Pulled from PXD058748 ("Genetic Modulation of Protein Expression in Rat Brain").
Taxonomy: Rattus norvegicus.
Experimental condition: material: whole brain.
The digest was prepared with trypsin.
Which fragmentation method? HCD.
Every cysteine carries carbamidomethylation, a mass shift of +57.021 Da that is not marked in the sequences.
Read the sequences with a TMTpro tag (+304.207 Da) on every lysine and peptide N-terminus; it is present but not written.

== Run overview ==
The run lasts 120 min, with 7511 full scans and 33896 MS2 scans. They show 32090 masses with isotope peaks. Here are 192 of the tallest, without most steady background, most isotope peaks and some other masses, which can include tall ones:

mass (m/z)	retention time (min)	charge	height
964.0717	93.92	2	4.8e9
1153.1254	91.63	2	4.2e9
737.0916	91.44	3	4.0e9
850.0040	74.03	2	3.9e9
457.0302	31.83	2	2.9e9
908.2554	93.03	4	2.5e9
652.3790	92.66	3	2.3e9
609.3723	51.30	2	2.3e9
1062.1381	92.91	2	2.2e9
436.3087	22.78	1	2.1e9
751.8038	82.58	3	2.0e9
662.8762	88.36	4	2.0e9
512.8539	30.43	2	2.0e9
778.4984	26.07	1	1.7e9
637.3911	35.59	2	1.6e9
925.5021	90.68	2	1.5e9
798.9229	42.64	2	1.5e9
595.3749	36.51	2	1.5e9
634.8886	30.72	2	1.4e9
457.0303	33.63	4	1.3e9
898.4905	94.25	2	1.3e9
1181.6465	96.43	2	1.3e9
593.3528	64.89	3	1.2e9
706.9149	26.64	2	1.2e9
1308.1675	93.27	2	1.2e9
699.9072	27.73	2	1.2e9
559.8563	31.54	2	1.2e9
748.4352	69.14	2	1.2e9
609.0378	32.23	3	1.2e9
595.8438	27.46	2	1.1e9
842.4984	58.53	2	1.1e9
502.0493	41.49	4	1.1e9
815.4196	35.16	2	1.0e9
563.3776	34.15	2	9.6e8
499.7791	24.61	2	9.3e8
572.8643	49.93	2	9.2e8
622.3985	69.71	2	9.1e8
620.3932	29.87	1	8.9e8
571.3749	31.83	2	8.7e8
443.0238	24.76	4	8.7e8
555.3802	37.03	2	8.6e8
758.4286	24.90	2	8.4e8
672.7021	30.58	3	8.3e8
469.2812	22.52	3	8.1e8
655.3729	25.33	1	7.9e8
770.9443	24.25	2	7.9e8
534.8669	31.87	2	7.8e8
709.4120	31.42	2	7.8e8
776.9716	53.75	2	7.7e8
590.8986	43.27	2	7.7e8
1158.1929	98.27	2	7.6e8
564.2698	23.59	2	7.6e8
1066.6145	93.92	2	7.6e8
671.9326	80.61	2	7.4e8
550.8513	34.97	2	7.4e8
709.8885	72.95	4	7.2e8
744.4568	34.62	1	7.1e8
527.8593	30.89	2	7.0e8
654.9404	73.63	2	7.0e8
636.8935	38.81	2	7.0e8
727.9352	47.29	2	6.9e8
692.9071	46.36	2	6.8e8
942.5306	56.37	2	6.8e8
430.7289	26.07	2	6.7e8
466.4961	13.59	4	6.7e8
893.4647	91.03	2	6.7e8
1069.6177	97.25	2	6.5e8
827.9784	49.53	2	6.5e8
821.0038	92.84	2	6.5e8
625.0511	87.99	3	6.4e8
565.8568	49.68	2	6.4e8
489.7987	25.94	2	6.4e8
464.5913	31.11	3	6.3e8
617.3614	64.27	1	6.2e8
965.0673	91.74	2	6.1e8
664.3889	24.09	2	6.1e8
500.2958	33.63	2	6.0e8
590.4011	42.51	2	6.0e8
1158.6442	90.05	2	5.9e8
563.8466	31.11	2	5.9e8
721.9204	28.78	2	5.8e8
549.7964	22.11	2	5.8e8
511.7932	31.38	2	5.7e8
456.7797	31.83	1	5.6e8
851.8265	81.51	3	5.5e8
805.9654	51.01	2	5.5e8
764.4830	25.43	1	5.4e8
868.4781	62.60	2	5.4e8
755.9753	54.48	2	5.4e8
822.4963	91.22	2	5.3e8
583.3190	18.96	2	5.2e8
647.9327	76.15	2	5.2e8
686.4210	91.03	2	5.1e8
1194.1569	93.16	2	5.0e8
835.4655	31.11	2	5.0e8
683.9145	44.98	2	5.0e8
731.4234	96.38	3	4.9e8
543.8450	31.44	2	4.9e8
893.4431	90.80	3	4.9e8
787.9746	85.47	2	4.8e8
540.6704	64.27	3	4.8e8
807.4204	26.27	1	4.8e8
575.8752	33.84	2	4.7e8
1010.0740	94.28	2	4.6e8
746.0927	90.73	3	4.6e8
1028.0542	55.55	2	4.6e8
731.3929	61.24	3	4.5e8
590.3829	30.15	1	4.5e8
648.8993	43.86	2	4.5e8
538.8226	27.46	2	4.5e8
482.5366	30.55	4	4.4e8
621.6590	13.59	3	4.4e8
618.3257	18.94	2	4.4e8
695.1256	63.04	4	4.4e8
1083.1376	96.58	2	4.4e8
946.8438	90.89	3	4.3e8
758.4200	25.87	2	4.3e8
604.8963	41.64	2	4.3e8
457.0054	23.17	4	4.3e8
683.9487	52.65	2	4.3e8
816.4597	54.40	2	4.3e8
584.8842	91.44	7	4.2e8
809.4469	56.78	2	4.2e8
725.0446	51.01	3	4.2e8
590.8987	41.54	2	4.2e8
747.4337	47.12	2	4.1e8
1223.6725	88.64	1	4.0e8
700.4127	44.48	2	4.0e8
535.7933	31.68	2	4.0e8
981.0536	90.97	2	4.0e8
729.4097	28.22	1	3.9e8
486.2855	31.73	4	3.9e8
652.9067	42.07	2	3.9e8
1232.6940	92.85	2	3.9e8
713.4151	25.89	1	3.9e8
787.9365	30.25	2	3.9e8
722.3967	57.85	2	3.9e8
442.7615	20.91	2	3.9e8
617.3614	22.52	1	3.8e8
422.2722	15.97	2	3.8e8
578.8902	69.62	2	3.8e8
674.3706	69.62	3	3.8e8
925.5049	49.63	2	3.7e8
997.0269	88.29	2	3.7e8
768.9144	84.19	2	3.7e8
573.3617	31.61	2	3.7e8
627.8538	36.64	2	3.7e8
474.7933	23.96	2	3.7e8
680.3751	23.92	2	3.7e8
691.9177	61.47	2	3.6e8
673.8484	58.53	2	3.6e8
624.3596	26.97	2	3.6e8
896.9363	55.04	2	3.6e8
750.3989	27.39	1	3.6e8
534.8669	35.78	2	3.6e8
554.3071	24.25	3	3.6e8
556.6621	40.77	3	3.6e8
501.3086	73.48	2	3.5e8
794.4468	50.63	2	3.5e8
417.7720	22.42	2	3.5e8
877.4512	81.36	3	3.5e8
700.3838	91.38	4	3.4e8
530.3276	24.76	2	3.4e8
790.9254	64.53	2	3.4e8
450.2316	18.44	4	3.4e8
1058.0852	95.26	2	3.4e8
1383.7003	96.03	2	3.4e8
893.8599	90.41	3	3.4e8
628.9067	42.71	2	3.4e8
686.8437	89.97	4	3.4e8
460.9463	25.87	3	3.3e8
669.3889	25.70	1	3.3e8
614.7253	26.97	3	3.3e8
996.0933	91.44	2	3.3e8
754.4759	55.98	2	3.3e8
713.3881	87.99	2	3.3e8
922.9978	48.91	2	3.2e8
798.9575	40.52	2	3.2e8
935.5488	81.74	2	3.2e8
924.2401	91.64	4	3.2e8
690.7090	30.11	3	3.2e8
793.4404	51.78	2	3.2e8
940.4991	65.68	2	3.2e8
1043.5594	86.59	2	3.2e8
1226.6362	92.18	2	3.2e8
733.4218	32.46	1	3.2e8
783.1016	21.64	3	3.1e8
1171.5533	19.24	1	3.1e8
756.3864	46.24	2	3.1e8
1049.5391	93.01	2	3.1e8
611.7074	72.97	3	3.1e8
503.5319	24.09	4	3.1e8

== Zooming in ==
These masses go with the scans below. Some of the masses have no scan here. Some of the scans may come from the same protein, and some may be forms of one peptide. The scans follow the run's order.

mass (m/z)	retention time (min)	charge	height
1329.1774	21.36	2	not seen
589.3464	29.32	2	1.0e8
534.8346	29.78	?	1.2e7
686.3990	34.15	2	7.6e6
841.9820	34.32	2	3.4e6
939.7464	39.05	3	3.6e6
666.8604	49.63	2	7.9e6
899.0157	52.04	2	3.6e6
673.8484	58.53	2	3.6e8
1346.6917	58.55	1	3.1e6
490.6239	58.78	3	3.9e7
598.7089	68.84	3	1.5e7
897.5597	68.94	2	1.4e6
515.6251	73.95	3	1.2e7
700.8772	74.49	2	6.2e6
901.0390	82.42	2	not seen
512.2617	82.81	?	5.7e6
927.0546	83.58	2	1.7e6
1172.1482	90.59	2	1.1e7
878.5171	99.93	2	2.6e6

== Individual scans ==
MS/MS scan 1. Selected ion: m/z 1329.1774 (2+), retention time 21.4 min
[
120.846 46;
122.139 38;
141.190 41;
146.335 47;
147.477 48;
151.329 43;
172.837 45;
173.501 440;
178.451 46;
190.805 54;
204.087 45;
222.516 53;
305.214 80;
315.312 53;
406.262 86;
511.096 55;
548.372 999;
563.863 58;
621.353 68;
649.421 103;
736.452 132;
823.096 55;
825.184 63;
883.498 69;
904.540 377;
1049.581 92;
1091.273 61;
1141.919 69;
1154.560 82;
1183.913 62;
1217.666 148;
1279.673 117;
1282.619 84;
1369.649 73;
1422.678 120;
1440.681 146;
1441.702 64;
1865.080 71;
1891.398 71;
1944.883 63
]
What each peak is: [(548.372, "y2"), (904.540, "y6"), (1217.666, "y9"), (1440.681, "b12"), (736.452, "y4"), (1422.678, "b12-H2O"), (649.421, "y3"), (406.262, "b1"), (1282.619, "b10"), (1154.560, "b9"), (305.214, "intact tag"), (1369.649, "b11"), (621.353, "b3")]
First choice: TSQGSSSNTQSAPSEPASTPK (prob. 99%)
Source protein: Zinc finger, MYND-type containing 8 (Zmynd8, A0A8I5XZV4)

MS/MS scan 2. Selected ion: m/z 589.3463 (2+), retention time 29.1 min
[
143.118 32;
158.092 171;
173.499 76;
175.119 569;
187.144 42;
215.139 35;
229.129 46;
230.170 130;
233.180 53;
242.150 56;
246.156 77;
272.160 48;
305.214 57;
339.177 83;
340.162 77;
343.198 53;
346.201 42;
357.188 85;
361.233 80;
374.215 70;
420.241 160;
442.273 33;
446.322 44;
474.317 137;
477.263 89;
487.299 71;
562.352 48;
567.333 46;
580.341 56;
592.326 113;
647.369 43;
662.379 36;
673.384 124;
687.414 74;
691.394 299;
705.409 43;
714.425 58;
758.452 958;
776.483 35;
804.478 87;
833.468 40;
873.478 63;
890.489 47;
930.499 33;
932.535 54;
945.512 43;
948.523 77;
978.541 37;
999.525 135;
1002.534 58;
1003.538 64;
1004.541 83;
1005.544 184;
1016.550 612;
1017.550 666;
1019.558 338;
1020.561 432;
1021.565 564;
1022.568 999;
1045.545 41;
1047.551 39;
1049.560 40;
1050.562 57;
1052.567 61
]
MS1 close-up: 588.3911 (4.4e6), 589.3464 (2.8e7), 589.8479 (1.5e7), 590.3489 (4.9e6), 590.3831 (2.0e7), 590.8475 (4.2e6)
What each peak is: [(175.119, "y1"), (158.092, "y1-NH3"), (592.326, "b3"), (687.414, "y6"), (305.214, "intact tag"), (580.341, "precursor-H2O 2+"), (890.489, "b6"), (705.409, "b4"), (833.468, "b5")]
First choice: GETIQGLR (prob. 90%)
Source protein: Translation initiation factor eIF2B subunit alpha (Eif2b1, Q64270)

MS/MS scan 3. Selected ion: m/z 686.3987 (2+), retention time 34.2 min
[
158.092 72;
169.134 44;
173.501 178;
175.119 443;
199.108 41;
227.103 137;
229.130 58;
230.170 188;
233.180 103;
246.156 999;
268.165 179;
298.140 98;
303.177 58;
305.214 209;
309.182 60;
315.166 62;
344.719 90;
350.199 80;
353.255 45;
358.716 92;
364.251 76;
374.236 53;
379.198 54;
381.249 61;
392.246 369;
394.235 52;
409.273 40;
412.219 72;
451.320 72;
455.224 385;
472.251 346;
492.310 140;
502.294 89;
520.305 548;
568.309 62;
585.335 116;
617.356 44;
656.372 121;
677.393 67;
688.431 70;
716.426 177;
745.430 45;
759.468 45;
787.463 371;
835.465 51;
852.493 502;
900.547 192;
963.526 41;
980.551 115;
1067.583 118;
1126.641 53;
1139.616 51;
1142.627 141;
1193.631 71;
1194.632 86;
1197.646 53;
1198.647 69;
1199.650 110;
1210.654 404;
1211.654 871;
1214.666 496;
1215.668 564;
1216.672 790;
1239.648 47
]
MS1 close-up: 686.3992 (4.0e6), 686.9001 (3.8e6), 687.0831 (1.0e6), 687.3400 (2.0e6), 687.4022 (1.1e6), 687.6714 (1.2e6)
What each peak is: [(246.156, "y2"), (520.305, "b2"), (852.493, "y8"), (175.119, "y1"), (455.224, "y4-NH3"), (787.463, "b5"), (392.246, "b1"), (472.251, "y4"), (305.214, "intact tag"), (900.547, "b6"), (268.165, "internal-PVA"), (716.426, "b4"), (492.310, "a2"), (227.103, "internal-PE"), (656.372, "y6"), (585.335, "y5"), (980.551, "y9"), (298.140, "internal-PEA"), (502.294, "b2-H2O"), (364.251, "a1"), (158.092, "y1-NH3"), (688.431, "a4"), (677.393, "precursor-H2O 2+"), (568.309, "y5-NH3"), (381.249, "internal-PVAL"), (229.130, "y2-NH3"), (1126.641, "b8"), (835.465, "y8-NH3"), (759.468, "a5"), (617.356, "b3"), (199.108, "internal-PE-CO"), (963.526, "y9-NH3")]
First choice: SQPVALPEAR (prob. 99%)
Source protein: F-actin monooxygenase (Mical3, A0A8I6A4K7)

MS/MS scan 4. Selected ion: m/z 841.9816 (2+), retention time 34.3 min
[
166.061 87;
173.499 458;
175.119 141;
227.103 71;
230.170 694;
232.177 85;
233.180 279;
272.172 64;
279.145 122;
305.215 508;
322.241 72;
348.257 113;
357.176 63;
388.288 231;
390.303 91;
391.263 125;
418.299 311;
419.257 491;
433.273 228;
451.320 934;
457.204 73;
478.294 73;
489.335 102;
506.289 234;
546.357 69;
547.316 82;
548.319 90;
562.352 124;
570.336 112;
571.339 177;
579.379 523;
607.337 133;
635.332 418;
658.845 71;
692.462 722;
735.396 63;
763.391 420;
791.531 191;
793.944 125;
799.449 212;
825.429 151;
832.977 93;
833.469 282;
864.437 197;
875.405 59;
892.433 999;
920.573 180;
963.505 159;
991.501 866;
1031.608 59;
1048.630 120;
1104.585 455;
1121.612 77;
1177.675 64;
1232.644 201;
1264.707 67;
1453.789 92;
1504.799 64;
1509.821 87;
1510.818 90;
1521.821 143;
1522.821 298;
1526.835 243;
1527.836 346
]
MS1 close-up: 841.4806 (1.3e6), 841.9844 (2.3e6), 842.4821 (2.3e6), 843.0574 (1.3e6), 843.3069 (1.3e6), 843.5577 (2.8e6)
What each peak is: [(892.433, "b5"), (451.320, "y1"), (991.501, "b6"), (692.462, "y3"), (579.379, "y2"), (305.215, "intact tag"), (419.257, "b1"), (1104.585, "b7"), (763.391, "b4"), (635.332, "b3"), (833.469, "precursor-NH3 2+"), (506.289, "b2"), (1232.644, "b8"), (864.437, "a5"), (791.531, "y4"), (920.573, "y5"), (963.505, "a6"), (607.337, "a3"), (391.263, "a1"), (562.352, "y2-NH3"), (1048.630, "y6"), (832.977, "precursor-H2O 2+"), (478.294, "a2"), (1264.707, "y8"), (1177.675, "y7"), (357.176, "internal-QEV"), (735.396, "a4"), (1031.608, "y6-NH3"), (875.405, "b5-NH3")]
First choice: NSEQEVLQK (prob. 99%)
Source protein: NBAS subunit of NRZ tethering complex (Nbas, F1M0U5)

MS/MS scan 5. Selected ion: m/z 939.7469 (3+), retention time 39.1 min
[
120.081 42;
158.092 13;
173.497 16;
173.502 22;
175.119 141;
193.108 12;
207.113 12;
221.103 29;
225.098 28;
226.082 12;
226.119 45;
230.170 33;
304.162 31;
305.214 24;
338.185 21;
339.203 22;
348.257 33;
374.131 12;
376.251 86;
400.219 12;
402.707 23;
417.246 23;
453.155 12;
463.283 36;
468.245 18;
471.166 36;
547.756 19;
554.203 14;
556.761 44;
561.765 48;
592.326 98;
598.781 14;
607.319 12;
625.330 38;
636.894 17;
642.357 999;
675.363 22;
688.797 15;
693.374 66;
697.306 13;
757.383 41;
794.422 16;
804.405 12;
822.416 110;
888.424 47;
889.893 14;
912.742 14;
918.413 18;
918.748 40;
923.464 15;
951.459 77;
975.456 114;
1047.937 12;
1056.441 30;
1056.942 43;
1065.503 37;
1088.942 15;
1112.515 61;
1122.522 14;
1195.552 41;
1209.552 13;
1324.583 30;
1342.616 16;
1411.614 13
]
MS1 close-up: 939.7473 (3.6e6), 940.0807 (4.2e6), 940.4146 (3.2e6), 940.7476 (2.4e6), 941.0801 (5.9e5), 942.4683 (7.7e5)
What each peak is: [(642.357, "y5"), (175.119, "y1"), (975.456, "y8"), (822.416, "b5"), (592.326, "b3"), (376.251, "b1"), (951.459, "b6"), (693.374, "b4"), (1112.515, "y9"), (888.424, "y7"), (226.119, "internal-PQ"), (556.761, "y9 2+"), (120.081, "imm F"), (757.383, "y6"), (1195.552, "y10-CH4SO"), (918.748, "precursor-CH4SO 3+ M+1"), (625.330, "y5-NH3"), (1065.503, "b7"), (471.166, "internal-HSMD"), (463.283, "b2"), (348.257, "a1"), (304.162, "y2"), (1324.583, "b10"), (225.098, "internal-HS"), (305.214, "intact tag"), (417.246, "y3"), (339.203, "internal-PQL"), (675.363, "b4-H2O"), (547.756, "y9-H2O 2+"), (918.413, "precursor-CH4SO 3+"), (468.245, "internal-PQLE"), (794.422, "a5"), (1342.616, "y11-CH4SO"), (923.464, "a6"), (1122.522, "b8"), (1411.614, "b11"), (158.092, "y1-NH3"), (1209.552, "b9"), (374.131, "internal-NGSD"), (804.405, "b5-H2O"), (400.219, "y3-NH3")]
First choice: ASETEENGSDSFM[+15.9949]HSMDPQLER (prob. 99%)
Source protein: Dynamin-1 (Dnm1, P21575)

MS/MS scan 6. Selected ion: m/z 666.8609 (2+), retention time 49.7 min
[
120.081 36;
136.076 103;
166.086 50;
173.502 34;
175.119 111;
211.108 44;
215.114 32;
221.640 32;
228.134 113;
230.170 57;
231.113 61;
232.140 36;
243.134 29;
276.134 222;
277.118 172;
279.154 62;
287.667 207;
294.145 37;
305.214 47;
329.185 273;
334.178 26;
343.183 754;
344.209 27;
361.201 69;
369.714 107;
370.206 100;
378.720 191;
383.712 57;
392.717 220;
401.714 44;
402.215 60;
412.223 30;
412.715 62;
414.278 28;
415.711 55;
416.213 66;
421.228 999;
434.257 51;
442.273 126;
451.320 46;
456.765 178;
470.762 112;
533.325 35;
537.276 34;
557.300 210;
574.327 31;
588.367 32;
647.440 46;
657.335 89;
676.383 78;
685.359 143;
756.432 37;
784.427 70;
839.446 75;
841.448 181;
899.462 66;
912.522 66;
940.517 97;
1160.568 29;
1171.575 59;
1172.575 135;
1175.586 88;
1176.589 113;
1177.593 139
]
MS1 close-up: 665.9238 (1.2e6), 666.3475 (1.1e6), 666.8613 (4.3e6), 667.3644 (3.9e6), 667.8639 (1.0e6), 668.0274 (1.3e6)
What each peak is: [(175.119, "y1"), (136.076, "imm Y"), (657.335, "y5"), (676.383, "b3"), (839.446, "b4"), (899.462, "y7"), (434.257, "b1"), (305.214, "intact tag"), (232.140, "y2"), (215.114, "y2-NH3")]
First choice: ELEYYVGR (prob. 90%)
Source protein: NPC intracellular cholesterol transporter 1 (Npc1, G3V7K5)

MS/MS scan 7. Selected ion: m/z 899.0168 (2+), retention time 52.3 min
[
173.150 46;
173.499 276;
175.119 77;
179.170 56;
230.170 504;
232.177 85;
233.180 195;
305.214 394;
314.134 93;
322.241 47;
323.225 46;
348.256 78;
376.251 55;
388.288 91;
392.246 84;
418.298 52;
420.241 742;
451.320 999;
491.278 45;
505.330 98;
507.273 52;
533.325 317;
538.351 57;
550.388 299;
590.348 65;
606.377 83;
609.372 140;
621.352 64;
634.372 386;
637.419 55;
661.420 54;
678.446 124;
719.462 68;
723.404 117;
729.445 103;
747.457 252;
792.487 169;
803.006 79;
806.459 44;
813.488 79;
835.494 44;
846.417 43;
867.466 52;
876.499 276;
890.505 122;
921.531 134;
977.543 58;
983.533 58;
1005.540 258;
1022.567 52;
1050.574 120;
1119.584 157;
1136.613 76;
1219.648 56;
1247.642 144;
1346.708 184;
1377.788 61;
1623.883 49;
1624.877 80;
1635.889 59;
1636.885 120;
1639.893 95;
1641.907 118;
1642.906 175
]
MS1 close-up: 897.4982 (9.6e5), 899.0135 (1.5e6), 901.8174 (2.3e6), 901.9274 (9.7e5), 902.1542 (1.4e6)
What each peak is: [(451.320, "y1"), (420.241, "b1"), (305.214, "intact tag"), (634.372, "b3"), (533.325, "b2"), (550.388, "y2"), (876.499, "b5"), (1005.540, "b6"), (747.457, "b4"), (1346.708, "b9"), (792.487, "y4"), (1119.584, "b7"), (1247.642, "b8"), (921.531, "y5"), (678.446, "y3"), (890.505, "precursor-NH3 2+"), (1050.574, "y6"), (729.445, "b4-H2O"), (505.330, "a2"), (392.246, "a1"), (606.377, "a3"), (719.462, "a4"), (1377.788, "y9"), (977.543, "a6"), (1219.648, "a8"), (661.420, "y3-NH3")]
First choice: DLTLEENQVK (prob. 99%)
Source protein: Structural maintenance of chromosomes protein 1A (Smc1a, Q9Z1M9)

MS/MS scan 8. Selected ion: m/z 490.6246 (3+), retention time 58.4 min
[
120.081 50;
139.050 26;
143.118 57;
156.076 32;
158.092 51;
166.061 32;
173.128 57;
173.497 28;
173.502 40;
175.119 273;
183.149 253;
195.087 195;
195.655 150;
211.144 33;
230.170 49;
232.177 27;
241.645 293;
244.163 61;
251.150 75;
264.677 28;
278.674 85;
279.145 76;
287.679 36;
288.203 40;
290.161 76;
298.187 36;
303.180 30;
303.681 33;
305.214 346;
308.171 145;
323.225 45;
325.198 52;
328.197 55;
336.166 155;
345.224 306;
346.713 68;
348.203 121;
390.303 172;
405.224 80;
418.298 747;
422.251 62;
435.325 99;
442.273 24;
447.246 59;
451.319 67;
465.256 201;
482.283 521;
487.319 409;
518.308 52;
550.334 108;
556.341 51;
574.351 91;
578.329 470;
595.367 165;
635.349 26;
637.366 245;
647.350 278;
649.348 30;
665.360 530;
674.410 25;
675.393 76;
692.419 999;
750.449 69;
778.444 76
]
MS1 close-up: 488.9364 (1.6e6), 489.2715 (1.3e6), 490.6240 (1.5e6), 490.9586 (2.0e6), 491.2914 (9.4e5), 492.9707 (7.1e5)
What each peak is: [(692.419, "y6"), (418.298, "b1"), (665.360, "b3"), (482.283, "y4"), (578.329, "b2"), (305.214, "intact tag"), (345.224, "y3"), (241.645, "y4 2+"), (647.350, "b3-H2O"), (175.119, "y1"), (183.149, "internal-IP-CO"), (637.366, "a3"), (465.256, "y4-NH3"), (195.087, "internal-HG"), (390.303, "a1"), (595.367, "y5"), (308.171, "internal-IHG"), (348.203, "internal-PIH"), (550.334, "a2"), (405.224, "internal-PIHG"), (778.444, "b4"), (675.393, "y6-NH3"), (251.150, "internal-IH"), (750.449, "a4"), (346.713, "y6 2+"), (328.197, "y3-NH3"), (518.308, "internal-PIHGI"), (158.092, "y1-NH3"), (288.203, "y2"), (298.187, "y5 2+"), (211.144, "internal-IP")]
First choice: LCSIPIHGIR (prob. 99%)
Source protein: Inositol monophosphatase 1 (Impa1, P97697)

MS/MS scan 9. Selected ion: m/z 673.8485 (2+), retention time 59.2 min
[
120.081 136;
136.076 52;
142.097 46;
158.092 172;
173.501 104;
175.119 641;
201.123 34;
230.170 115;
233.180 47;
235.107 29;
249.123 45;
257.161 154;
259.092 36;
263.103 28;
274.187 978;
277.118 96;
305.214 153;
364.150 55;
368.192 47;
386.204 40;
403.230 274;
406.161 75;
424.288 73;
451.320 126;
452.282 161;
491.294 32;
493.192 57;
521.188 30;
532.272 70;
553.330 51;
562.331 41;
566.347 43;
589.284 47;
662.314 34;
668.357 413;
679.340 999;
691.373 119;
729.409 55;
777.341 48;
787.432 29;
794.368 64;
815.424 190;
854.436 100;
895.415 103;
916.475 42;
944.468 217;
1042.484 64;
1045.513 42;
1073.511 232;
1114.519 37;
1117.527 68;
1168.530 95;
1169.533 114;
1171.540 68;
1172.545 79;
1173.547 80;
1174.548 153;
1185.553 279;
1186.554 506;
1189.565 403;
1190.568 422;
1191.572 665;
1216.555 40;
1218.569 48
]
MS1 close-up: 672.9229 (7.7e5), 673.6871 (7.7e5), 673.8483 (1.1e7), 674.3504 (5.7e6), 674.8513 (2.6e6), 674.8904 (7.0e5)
What each peak is: [(679.340, "y5"), (274.187, "y2"), (175.119, "y1"), (668.357, "b3"), (403.230, "y3"), (1073.511, "b6"), (944.468, "b5"), (815.424, "b4"), (158.092, "y1-NH3"), (452.282, "b1"), (257.161, "y2-NH3"), (305.214, "intact tag"), (120.081, "imm F"), (895.415, "y7"), (277.118, "internal-FE"), (406.161, "internal-FEE"), (424.288, "a1"), (532.272, "y4"), (794.368, "y6"), (493.192, "internal-TDFE"), (364.150, "internal-TDF"), (553.330, "b2"), (777.341, "y6-NH3"), (249.123, "internal-FE-CO"), (916.475, "a5"), (1045.513, "a6"), (386.204, "y3-NH3"), (259.092, "internal-EE"), (662.314, "y5-NH3"), (521.188, "internal-DFEE"), (787.432, "a4"), (235.107, "internal-DF-CO"), (263.103, "internal-DF")]
First choice: FTDFEEVR (prob. 99%)
Source protein: Dynamin-1 (Dnm1, P21575)

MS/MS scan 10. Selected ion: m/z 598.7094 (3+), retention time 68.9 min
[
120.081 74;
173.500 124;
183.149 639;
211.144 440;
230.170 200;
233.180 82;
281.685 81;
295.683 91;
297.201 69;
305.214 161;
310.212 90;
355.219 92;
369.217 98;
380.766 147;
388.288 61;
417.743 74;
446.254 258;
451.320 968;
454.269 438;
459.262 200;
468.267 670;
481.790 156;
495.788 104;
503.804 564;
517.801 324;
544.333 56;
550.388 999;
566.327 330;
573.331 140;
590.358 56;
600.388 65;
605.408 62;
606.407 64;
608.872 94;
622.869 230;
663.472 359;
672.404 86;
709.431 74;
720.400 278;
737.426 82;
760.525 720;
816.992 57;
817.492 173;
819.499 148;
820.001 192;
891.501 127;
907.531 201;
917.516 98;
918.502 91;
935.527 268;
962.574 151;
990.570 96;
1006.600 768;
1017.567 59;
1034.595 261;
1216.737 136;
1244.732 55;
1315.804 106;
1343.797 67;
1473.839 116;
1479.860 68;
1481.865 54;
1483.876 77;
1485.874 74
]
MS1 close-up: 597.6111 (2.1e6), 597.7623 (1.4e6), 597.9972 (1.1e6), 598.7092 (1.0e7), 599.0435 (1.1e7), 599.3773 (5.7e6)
What each peak is: [(550.388, "y2"), (451.320, "y1"), (1006.600, "a6"), (760.525, "y4"), (468.267, "b5 2+"), (183.149, "internal-PL-CO"), (211.144, "internal-PL"), (663.472, "y3"), (566.327, "b7 2+"), (517.801, "b6 2+"), (720.400, "b3-NH3"), (935.527, "b5"), (1034.595, "b6"), (622.869, "b8 2+"), (907.531, "a5"), (459.262, "b5-H2O 2+"), (305.214, "intact tag"), (380.766, "y4 2+"), (573.331, "b2-NH3"), (1216.737, "a8"), (1315.804, "y9-H2O"), (917.516, "b5-H2O"), (369.217, "b3 2+"), (918.502, "b5-NH3"), (295.683, "b2 2+"), (310.212, "internal-VPL"), (672.404, "b9 2+"), (737.426, "b3"), (417.743, "b4 2+"), (709.431, "a3"), (120.081, "imm F"), (1343.797, "b9"), (1017.567, "b6-NH3"), (590.358, "b2"), (1244.732, "b8")]
First choice: REFPTVPLVK (prob. 99%)
Source protein: UTP--glucose-1-phosphate uridylyltransferase (Ugp2, A0A9K3Y8H8)

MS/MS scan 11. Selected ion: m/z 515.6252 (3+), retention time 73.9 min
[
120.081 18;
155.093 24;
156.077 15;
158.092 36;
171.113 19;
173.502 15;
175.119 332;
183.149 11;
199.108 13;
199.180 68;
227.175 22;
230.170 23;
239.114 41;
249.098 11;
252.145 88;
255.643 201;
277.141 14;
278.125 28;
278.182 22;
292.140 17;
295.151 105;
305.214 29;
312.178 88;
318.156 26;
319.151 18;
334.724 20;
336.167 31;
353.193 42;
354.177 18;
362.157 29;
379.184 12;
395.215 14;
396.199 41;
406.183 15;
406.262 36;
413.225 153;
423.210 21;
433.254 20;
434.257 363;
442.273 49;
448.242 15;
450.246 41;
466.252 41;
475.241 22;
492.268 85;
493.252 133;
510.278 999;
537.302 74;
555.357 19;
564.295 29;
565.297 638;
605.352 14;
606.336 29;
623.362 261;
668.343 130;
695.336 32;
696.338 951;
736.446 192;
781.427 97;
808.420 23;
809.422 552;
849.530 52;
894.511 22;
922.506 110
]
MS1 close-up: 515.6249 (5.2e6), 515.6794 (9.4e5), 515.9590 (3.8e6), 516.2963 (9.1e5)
What each peak is: [(510.278, "y4"), (696.338, "b3"), (565.297, "b2"), (809.422, "b4"), (434.257, "b1"), (175.119, "y1"), (623.362, "y5"), (255.643, "y4 2+"), (736.446, "y6"), (413.225, "y3"), (493.252, "y4-NH3"), (668.343, "a3"), (922.506, "b5"), (295.151, "y2-NH3"), (781.427, "a4"), (312.178, "y2"), (492.268, "y4-H2O"), (537.302, "a2"), (199.180, "internal-LL-CO"), (849.530, "y7"), (239.114, "internal-TH"), (396.199, "y3-NH3"), (158.092, "y1-NH3"), (406.262, "a1"), (336.167, "internal-PTH"), (305.214, "intact tag"), (606.336, "y5-NH3"), (318.156, "internal-PTH-H2O"), (227.175, "internal-LL"), (894.511, "a5"), (171.113, "internal-PT-CO"), (395.215, "y3-H2O"), (605.352, "y5-H2O"), (199.108, "internal-PT")]
First choice: EMMLLLPTHR (prob. 99%)
Source protein: Dedicator of cyto-kinesis 3 (Dock3, F1M4N6)

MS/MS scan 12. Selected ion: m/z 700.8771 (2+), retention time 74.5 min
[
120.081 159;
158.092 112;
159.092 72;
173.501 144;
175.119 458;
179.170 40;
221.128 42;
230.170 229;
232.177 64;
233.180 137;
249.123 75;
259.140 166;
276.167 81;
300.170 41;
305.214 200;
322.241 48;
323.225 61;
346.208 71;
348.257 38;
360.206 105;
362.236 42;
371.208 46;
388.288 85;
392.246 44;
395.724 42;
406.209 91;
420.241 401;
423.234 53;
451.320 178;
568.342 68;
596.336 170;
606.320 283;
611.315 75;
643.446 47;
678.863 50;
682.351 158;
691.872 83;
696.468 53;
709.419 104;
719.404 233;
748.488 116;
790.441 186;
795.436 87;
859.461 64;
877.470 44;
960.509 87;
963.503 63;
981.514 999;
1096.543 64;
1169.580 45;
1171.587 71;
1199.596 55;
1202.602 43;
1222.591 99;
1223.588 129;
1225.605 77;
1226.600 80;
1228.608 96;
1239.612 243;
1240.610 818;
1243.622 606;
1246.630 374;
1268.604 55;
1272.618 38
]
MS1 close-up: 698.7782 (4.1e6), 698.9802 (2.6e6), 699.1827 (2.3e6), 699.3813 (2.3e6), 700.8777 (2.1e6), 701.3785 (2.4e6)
What each peak is: [(981.514, "y8"), (175.119, "y1"), (420.241, "b1"), (606.320, "b2"), (719.404, "b3"), (305.214, "intact tag"), (790.441, "b4"), (259.140, "y2-NH3"), (120.081, "imm F"), (682.351, "y6"), (158.092, "y1-NH3"), (406.209, "y3-NH3"), (960.509, "b6-H2O"), (795.436, "y7"), (691.872, "precursor-H2O 2+"), (276.167, "y2"), (611.315, "y5"), (249.123, "internal-TF"), (159.092, "imm W"), (859.461, "b5-H2O"), (963.503, "y8-H2O"), (423.234, "y3"), (371.208, "internal-WLA"), (392.246, "a1"), (877.470, "b5"), (221.128, "internal-TF-CO"), (300.170, "internal-WL")]
First choice: DWLASTFTR (prob. 99%)
Source protein: Phosphodiesterase (Pde1a, A0A8I5Y792)

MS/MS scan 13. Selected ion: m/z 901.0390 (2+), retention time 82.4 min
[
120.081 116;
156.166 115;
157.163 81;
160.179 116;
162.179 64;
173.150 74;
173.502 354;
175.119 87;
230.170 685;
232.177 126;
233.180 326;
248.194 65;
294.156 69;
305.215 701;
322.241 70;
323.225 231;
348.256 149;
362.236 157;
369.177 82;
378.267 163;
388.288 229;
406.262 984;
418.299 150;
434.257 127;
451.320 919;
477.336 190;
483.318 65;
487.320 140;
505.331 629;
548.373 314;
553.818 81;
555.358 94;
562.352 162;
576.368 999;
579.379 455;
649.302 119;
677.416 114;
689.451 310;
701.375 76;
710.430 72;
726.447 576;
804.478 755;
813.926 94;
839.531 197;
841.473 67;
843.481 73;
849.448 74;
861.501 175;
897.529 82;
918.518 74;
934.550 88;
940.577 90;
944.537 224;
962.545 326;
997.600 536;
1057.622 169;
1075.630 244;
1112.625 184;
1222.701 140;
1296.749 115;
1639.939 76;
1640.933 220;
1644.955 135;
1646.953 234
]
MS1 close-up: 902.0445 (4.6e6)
What each peak is: [(576.368, "b3"), (406.262, "b1"), (451.320, "y1"), (804.478, "b5"), (305.215, "intact tag"), (505.331, "b2"), (726.447, "y3"), (997.600, "y6"), (579.379, "y2"), (962.545, "b7"), (548.373, "a3"), (689.451, "b4"), (1075.630, "b8"), (944.537, "b7-H2O"), (839.531, "y4"), (477.336, "a2"), (1112.625, "y7"), (861.501, "b6"), (1057.622, "b8-H2O"), (378.267, "a1"), (562.352, "y2-NH3"), (1222.701, "b9"), (487.320, "b2-H2O"), (120.081, "imm F"), (1296.749, "y9"), (940.577, "y5"), (934.550, "a7")]
First choice: TVALDGTLFQK (prob. 99%)
Source protein: Structural maintenance of chromosomes protein 1A (Smc1a, Q9Z1M9)

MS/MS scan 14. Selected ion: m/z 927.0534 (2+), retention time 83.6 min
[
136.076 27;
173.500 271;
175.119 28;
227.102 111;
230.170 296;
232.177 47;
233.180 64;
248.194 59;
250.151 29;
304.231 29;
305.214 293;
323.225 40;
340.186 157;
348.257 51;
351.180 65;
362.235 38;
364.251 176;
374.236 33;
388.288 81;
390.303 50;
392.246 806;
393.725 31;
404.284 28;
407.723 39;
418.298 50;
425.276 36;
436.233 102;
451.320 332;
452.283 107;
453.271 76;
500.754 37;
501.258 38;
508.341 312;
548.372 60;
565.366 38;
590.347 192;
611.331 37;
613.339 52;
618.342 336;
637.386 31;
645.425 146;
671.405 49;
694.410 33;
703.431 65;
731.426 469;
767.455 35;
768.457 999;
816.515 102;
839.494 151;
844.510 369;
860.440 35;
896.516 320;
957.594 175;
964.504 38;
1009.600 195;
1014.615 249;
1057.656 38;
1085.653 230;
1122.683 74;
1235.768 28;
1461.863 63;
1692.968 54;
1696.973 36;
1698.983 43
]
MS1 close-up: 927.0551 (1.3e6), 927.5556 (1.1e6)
What each peak is: [(768.457, "y4"), (392.246, "b1"), (731.426, "b4"), (844.510, "b5"), (618.342, "b3"), (451.320, "y1"), (896.516, "y6"), (508.341, "y2"), (305.214, "intact tag"), (1014.615, "b7"), (1085.653, "b8"), (1009.600, "y7"), (590.347, "a3"), (364.251, "a1"), (957.594, "b6"), (340.186, "internal-PEL"), (839.494, "y5"), (227.102, "internal-PE"), (816.515, "a5"), (453.271, "internal-PELL"), (1122.683, "y8"), (703.431, "a4"), (1461.863, "y11"), (671.405, "y3"), (1057.656, "a8"), (1235.768, "y9"), (136.076, "imm Y")]
First choice: SPELLLGAPYGK (prob. 99%)
Source protein: Cyclin-dependent kinase-like 5 (Cdkl5, A0ABK0LP10)

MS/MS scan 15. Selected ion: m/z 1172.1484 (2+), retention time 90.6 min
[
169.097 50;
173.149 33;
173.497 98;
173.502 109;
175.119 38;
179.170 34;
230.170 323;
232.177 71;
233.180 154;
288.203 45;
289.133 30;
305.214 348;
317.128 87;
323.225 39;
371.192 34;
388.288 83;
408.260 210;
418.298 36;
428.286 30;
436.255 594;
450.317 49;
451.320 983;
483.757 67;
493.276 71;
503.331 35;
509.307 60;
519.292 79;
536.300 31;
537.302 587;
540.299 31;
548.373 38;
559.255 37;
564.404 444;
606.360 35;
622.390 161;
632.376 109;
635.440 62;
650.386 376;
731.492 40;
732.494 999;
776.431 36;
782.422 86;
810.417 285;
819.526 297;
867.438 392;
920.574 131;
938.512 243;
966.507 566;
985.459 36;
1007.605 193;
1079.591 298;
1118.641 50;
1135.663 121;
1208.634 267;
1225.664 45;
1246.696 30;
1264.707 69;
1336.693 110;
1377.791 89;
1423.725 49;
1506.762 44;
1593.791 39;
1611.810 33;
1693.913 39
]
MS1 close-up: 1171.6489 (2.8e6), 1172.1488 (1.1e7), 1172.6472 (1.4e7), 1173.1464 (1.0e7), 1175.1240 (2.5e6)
What each peak is: [(732.494, "y4"), (451.320, "y1"), (436.255, "b1"), (537.302, "b2"), (966.507, "b6"), (564.404, "y2"), (867.438, "b5"), (650.386, "b3"), (305.214, "intact tag"), (1079.591, "b7"), (819.526, "y5"), (810.417, "b4"), (1208.634, "b8"), (938.512, "a6"), (408.260, "a1"), (1007.605, "y7"), (622.390, "a3"), (920.574, "y6"), (1135.663, "y8"), (1336.693, "b9"), (632.376, "b3-H2O"), (1377.791, "y10"), (317.128, "internal-CGV"), (782.422, "a4"), (519.292, "b2-H2O"), (1264.707, "y9"), (635.440, "y3"), (509.307, "a2"), (169.097, "internal-PA"), (1118.641, "y8-NH3"), (1423.725, "b10"), (1506.762, "b11-H2O"), (1593.791, "b12-H2O"), (1693.913, "y13"), (371.192, "internal-LEQ"), (1611.810, "b12"), (1246.696, "y9-H2O")]
First choice: MTICGVLEQSTSPALK (prob. 99%)
Source protein: Exopolyphosphatase PRUNE1 (Prune1, Q6AYG3)

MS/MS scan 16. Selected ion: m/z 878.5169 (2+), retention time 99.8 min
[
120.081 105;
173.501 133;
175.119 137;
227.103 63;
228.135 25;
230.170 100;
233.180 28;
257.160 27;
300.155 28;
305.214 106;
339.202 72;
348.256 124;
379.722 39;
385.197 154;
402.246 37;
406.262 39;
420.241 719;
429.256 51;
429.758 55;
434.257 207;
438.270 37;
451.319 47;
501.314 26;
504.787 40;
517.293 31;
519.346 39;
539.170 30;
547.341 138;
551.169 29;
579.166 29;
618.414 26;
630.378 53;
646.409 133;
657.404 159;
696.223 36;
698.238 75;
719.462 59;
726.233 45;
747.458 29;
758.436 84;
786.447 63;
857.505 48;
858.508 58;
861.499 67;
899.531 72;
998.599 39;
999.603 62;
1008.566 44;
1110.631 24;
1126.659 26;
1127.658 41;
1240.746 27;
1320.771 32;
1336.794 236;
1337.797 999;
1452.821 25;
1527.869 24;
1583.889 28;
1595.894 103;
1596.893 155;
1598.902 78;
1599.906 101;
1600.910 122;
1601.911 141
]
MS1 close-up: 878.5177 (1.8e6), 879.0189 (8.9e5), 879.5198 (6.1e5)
What each peak is: [(420.241, "b1"), (1336.794, "y13"), (657.404, "y7"), (175.119, "y1"), (305.214, "intact tag"), (758.436, "b4"), (899.531, "y9"), (339.202, "internal-PLQ"), (786.447, "y8"), (630.378, "b3"), (857.505, "b5"), (998.599, "y10"), (438.270, "internal-PLQV"), (402.246, "y4"), (517.293, "b2"), (300.155, "internal-LEG"), (257.160, "y2-NH3"), (1126.659, "y11"), (501.314, "y5"), (228.135, "internal-VGA")]
First choice: DPLQVLEGVVGAVR (prob. 99%)
Source protein: NBAS subunit of NRZ tethering complex (Nbas, F1M0U5)

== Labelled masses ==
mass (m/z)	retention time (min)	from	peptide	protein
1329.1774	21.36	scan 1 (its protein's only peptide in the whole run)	TSQGSSSNTQSAPSEPASTPK	Zmynd8 (rests on one peptide)
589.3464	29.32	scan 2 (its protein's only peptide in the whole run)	GETIQGLR	Eif2b1 (rests on one peptide)
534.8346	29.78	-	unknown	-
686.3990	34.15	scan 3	SQPVALPEAR	Mical3
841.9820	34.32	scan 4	NSEQEVLQK	Nbas
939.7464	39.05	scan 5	ASETEENGSDSFM[+15.9949]HSMDPQLER	Dnm1
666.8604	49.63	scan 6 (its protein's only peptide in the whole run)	ELEYYVGR	Npc1 (rests on one peptide)
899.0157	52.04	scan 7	DLTLEENQVK	Smc1a
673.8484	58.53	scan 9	FTDFEEVR	Dnm1
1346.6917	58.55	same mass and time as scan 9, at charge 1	FTDFEEVR	Dnm1
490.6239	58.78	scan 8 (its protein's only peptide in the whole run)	LCSIPIHGIR	Impa1 (rests on one peptide)
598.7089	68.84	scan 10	REFPTVPLVK	Ugp2
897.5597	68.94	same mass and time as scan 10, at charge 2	REFPTVPLVK	Ugp2
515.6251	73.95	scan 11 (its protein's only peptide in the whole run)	EMMLLLPTHR	Dock3 (rests on one peptide)
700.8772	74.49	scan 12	DWLASTFTR	Pde1a
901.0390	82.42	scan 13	TVALDGTLFQK	Smc1a
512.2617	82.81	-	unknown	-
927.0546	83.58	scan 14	SPELLLGAPYGK	Cdkl5
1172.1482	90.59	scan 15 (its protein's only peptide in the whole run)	MTICGVLEQSTSPALK	Prune1 (rests on one peptide)
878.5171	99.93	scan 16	DPLQVLEGVVGAVR	Nbas

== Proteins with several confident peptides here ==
- Scans 4 and 16: 2 peptides of NBAS subunit of NRZ tethering complex (Nbas, F1M0U5). These scans cover residues 2000-2008 and 2082-2095 of its 2393 residues.
- Scans 5 and 9: 2 peptides of Dynamin-1 (Dnm1, P21575). These scans cover residues 91-98 and 636-657 of its 864 residues.
- Scans 7 and 13: 2 peptides of Structural maintenance of chromosomes protein 1A (Smc1a, Q9Z1M9). These scans cover residues 364-373 and 638-648 of its 1233 residues.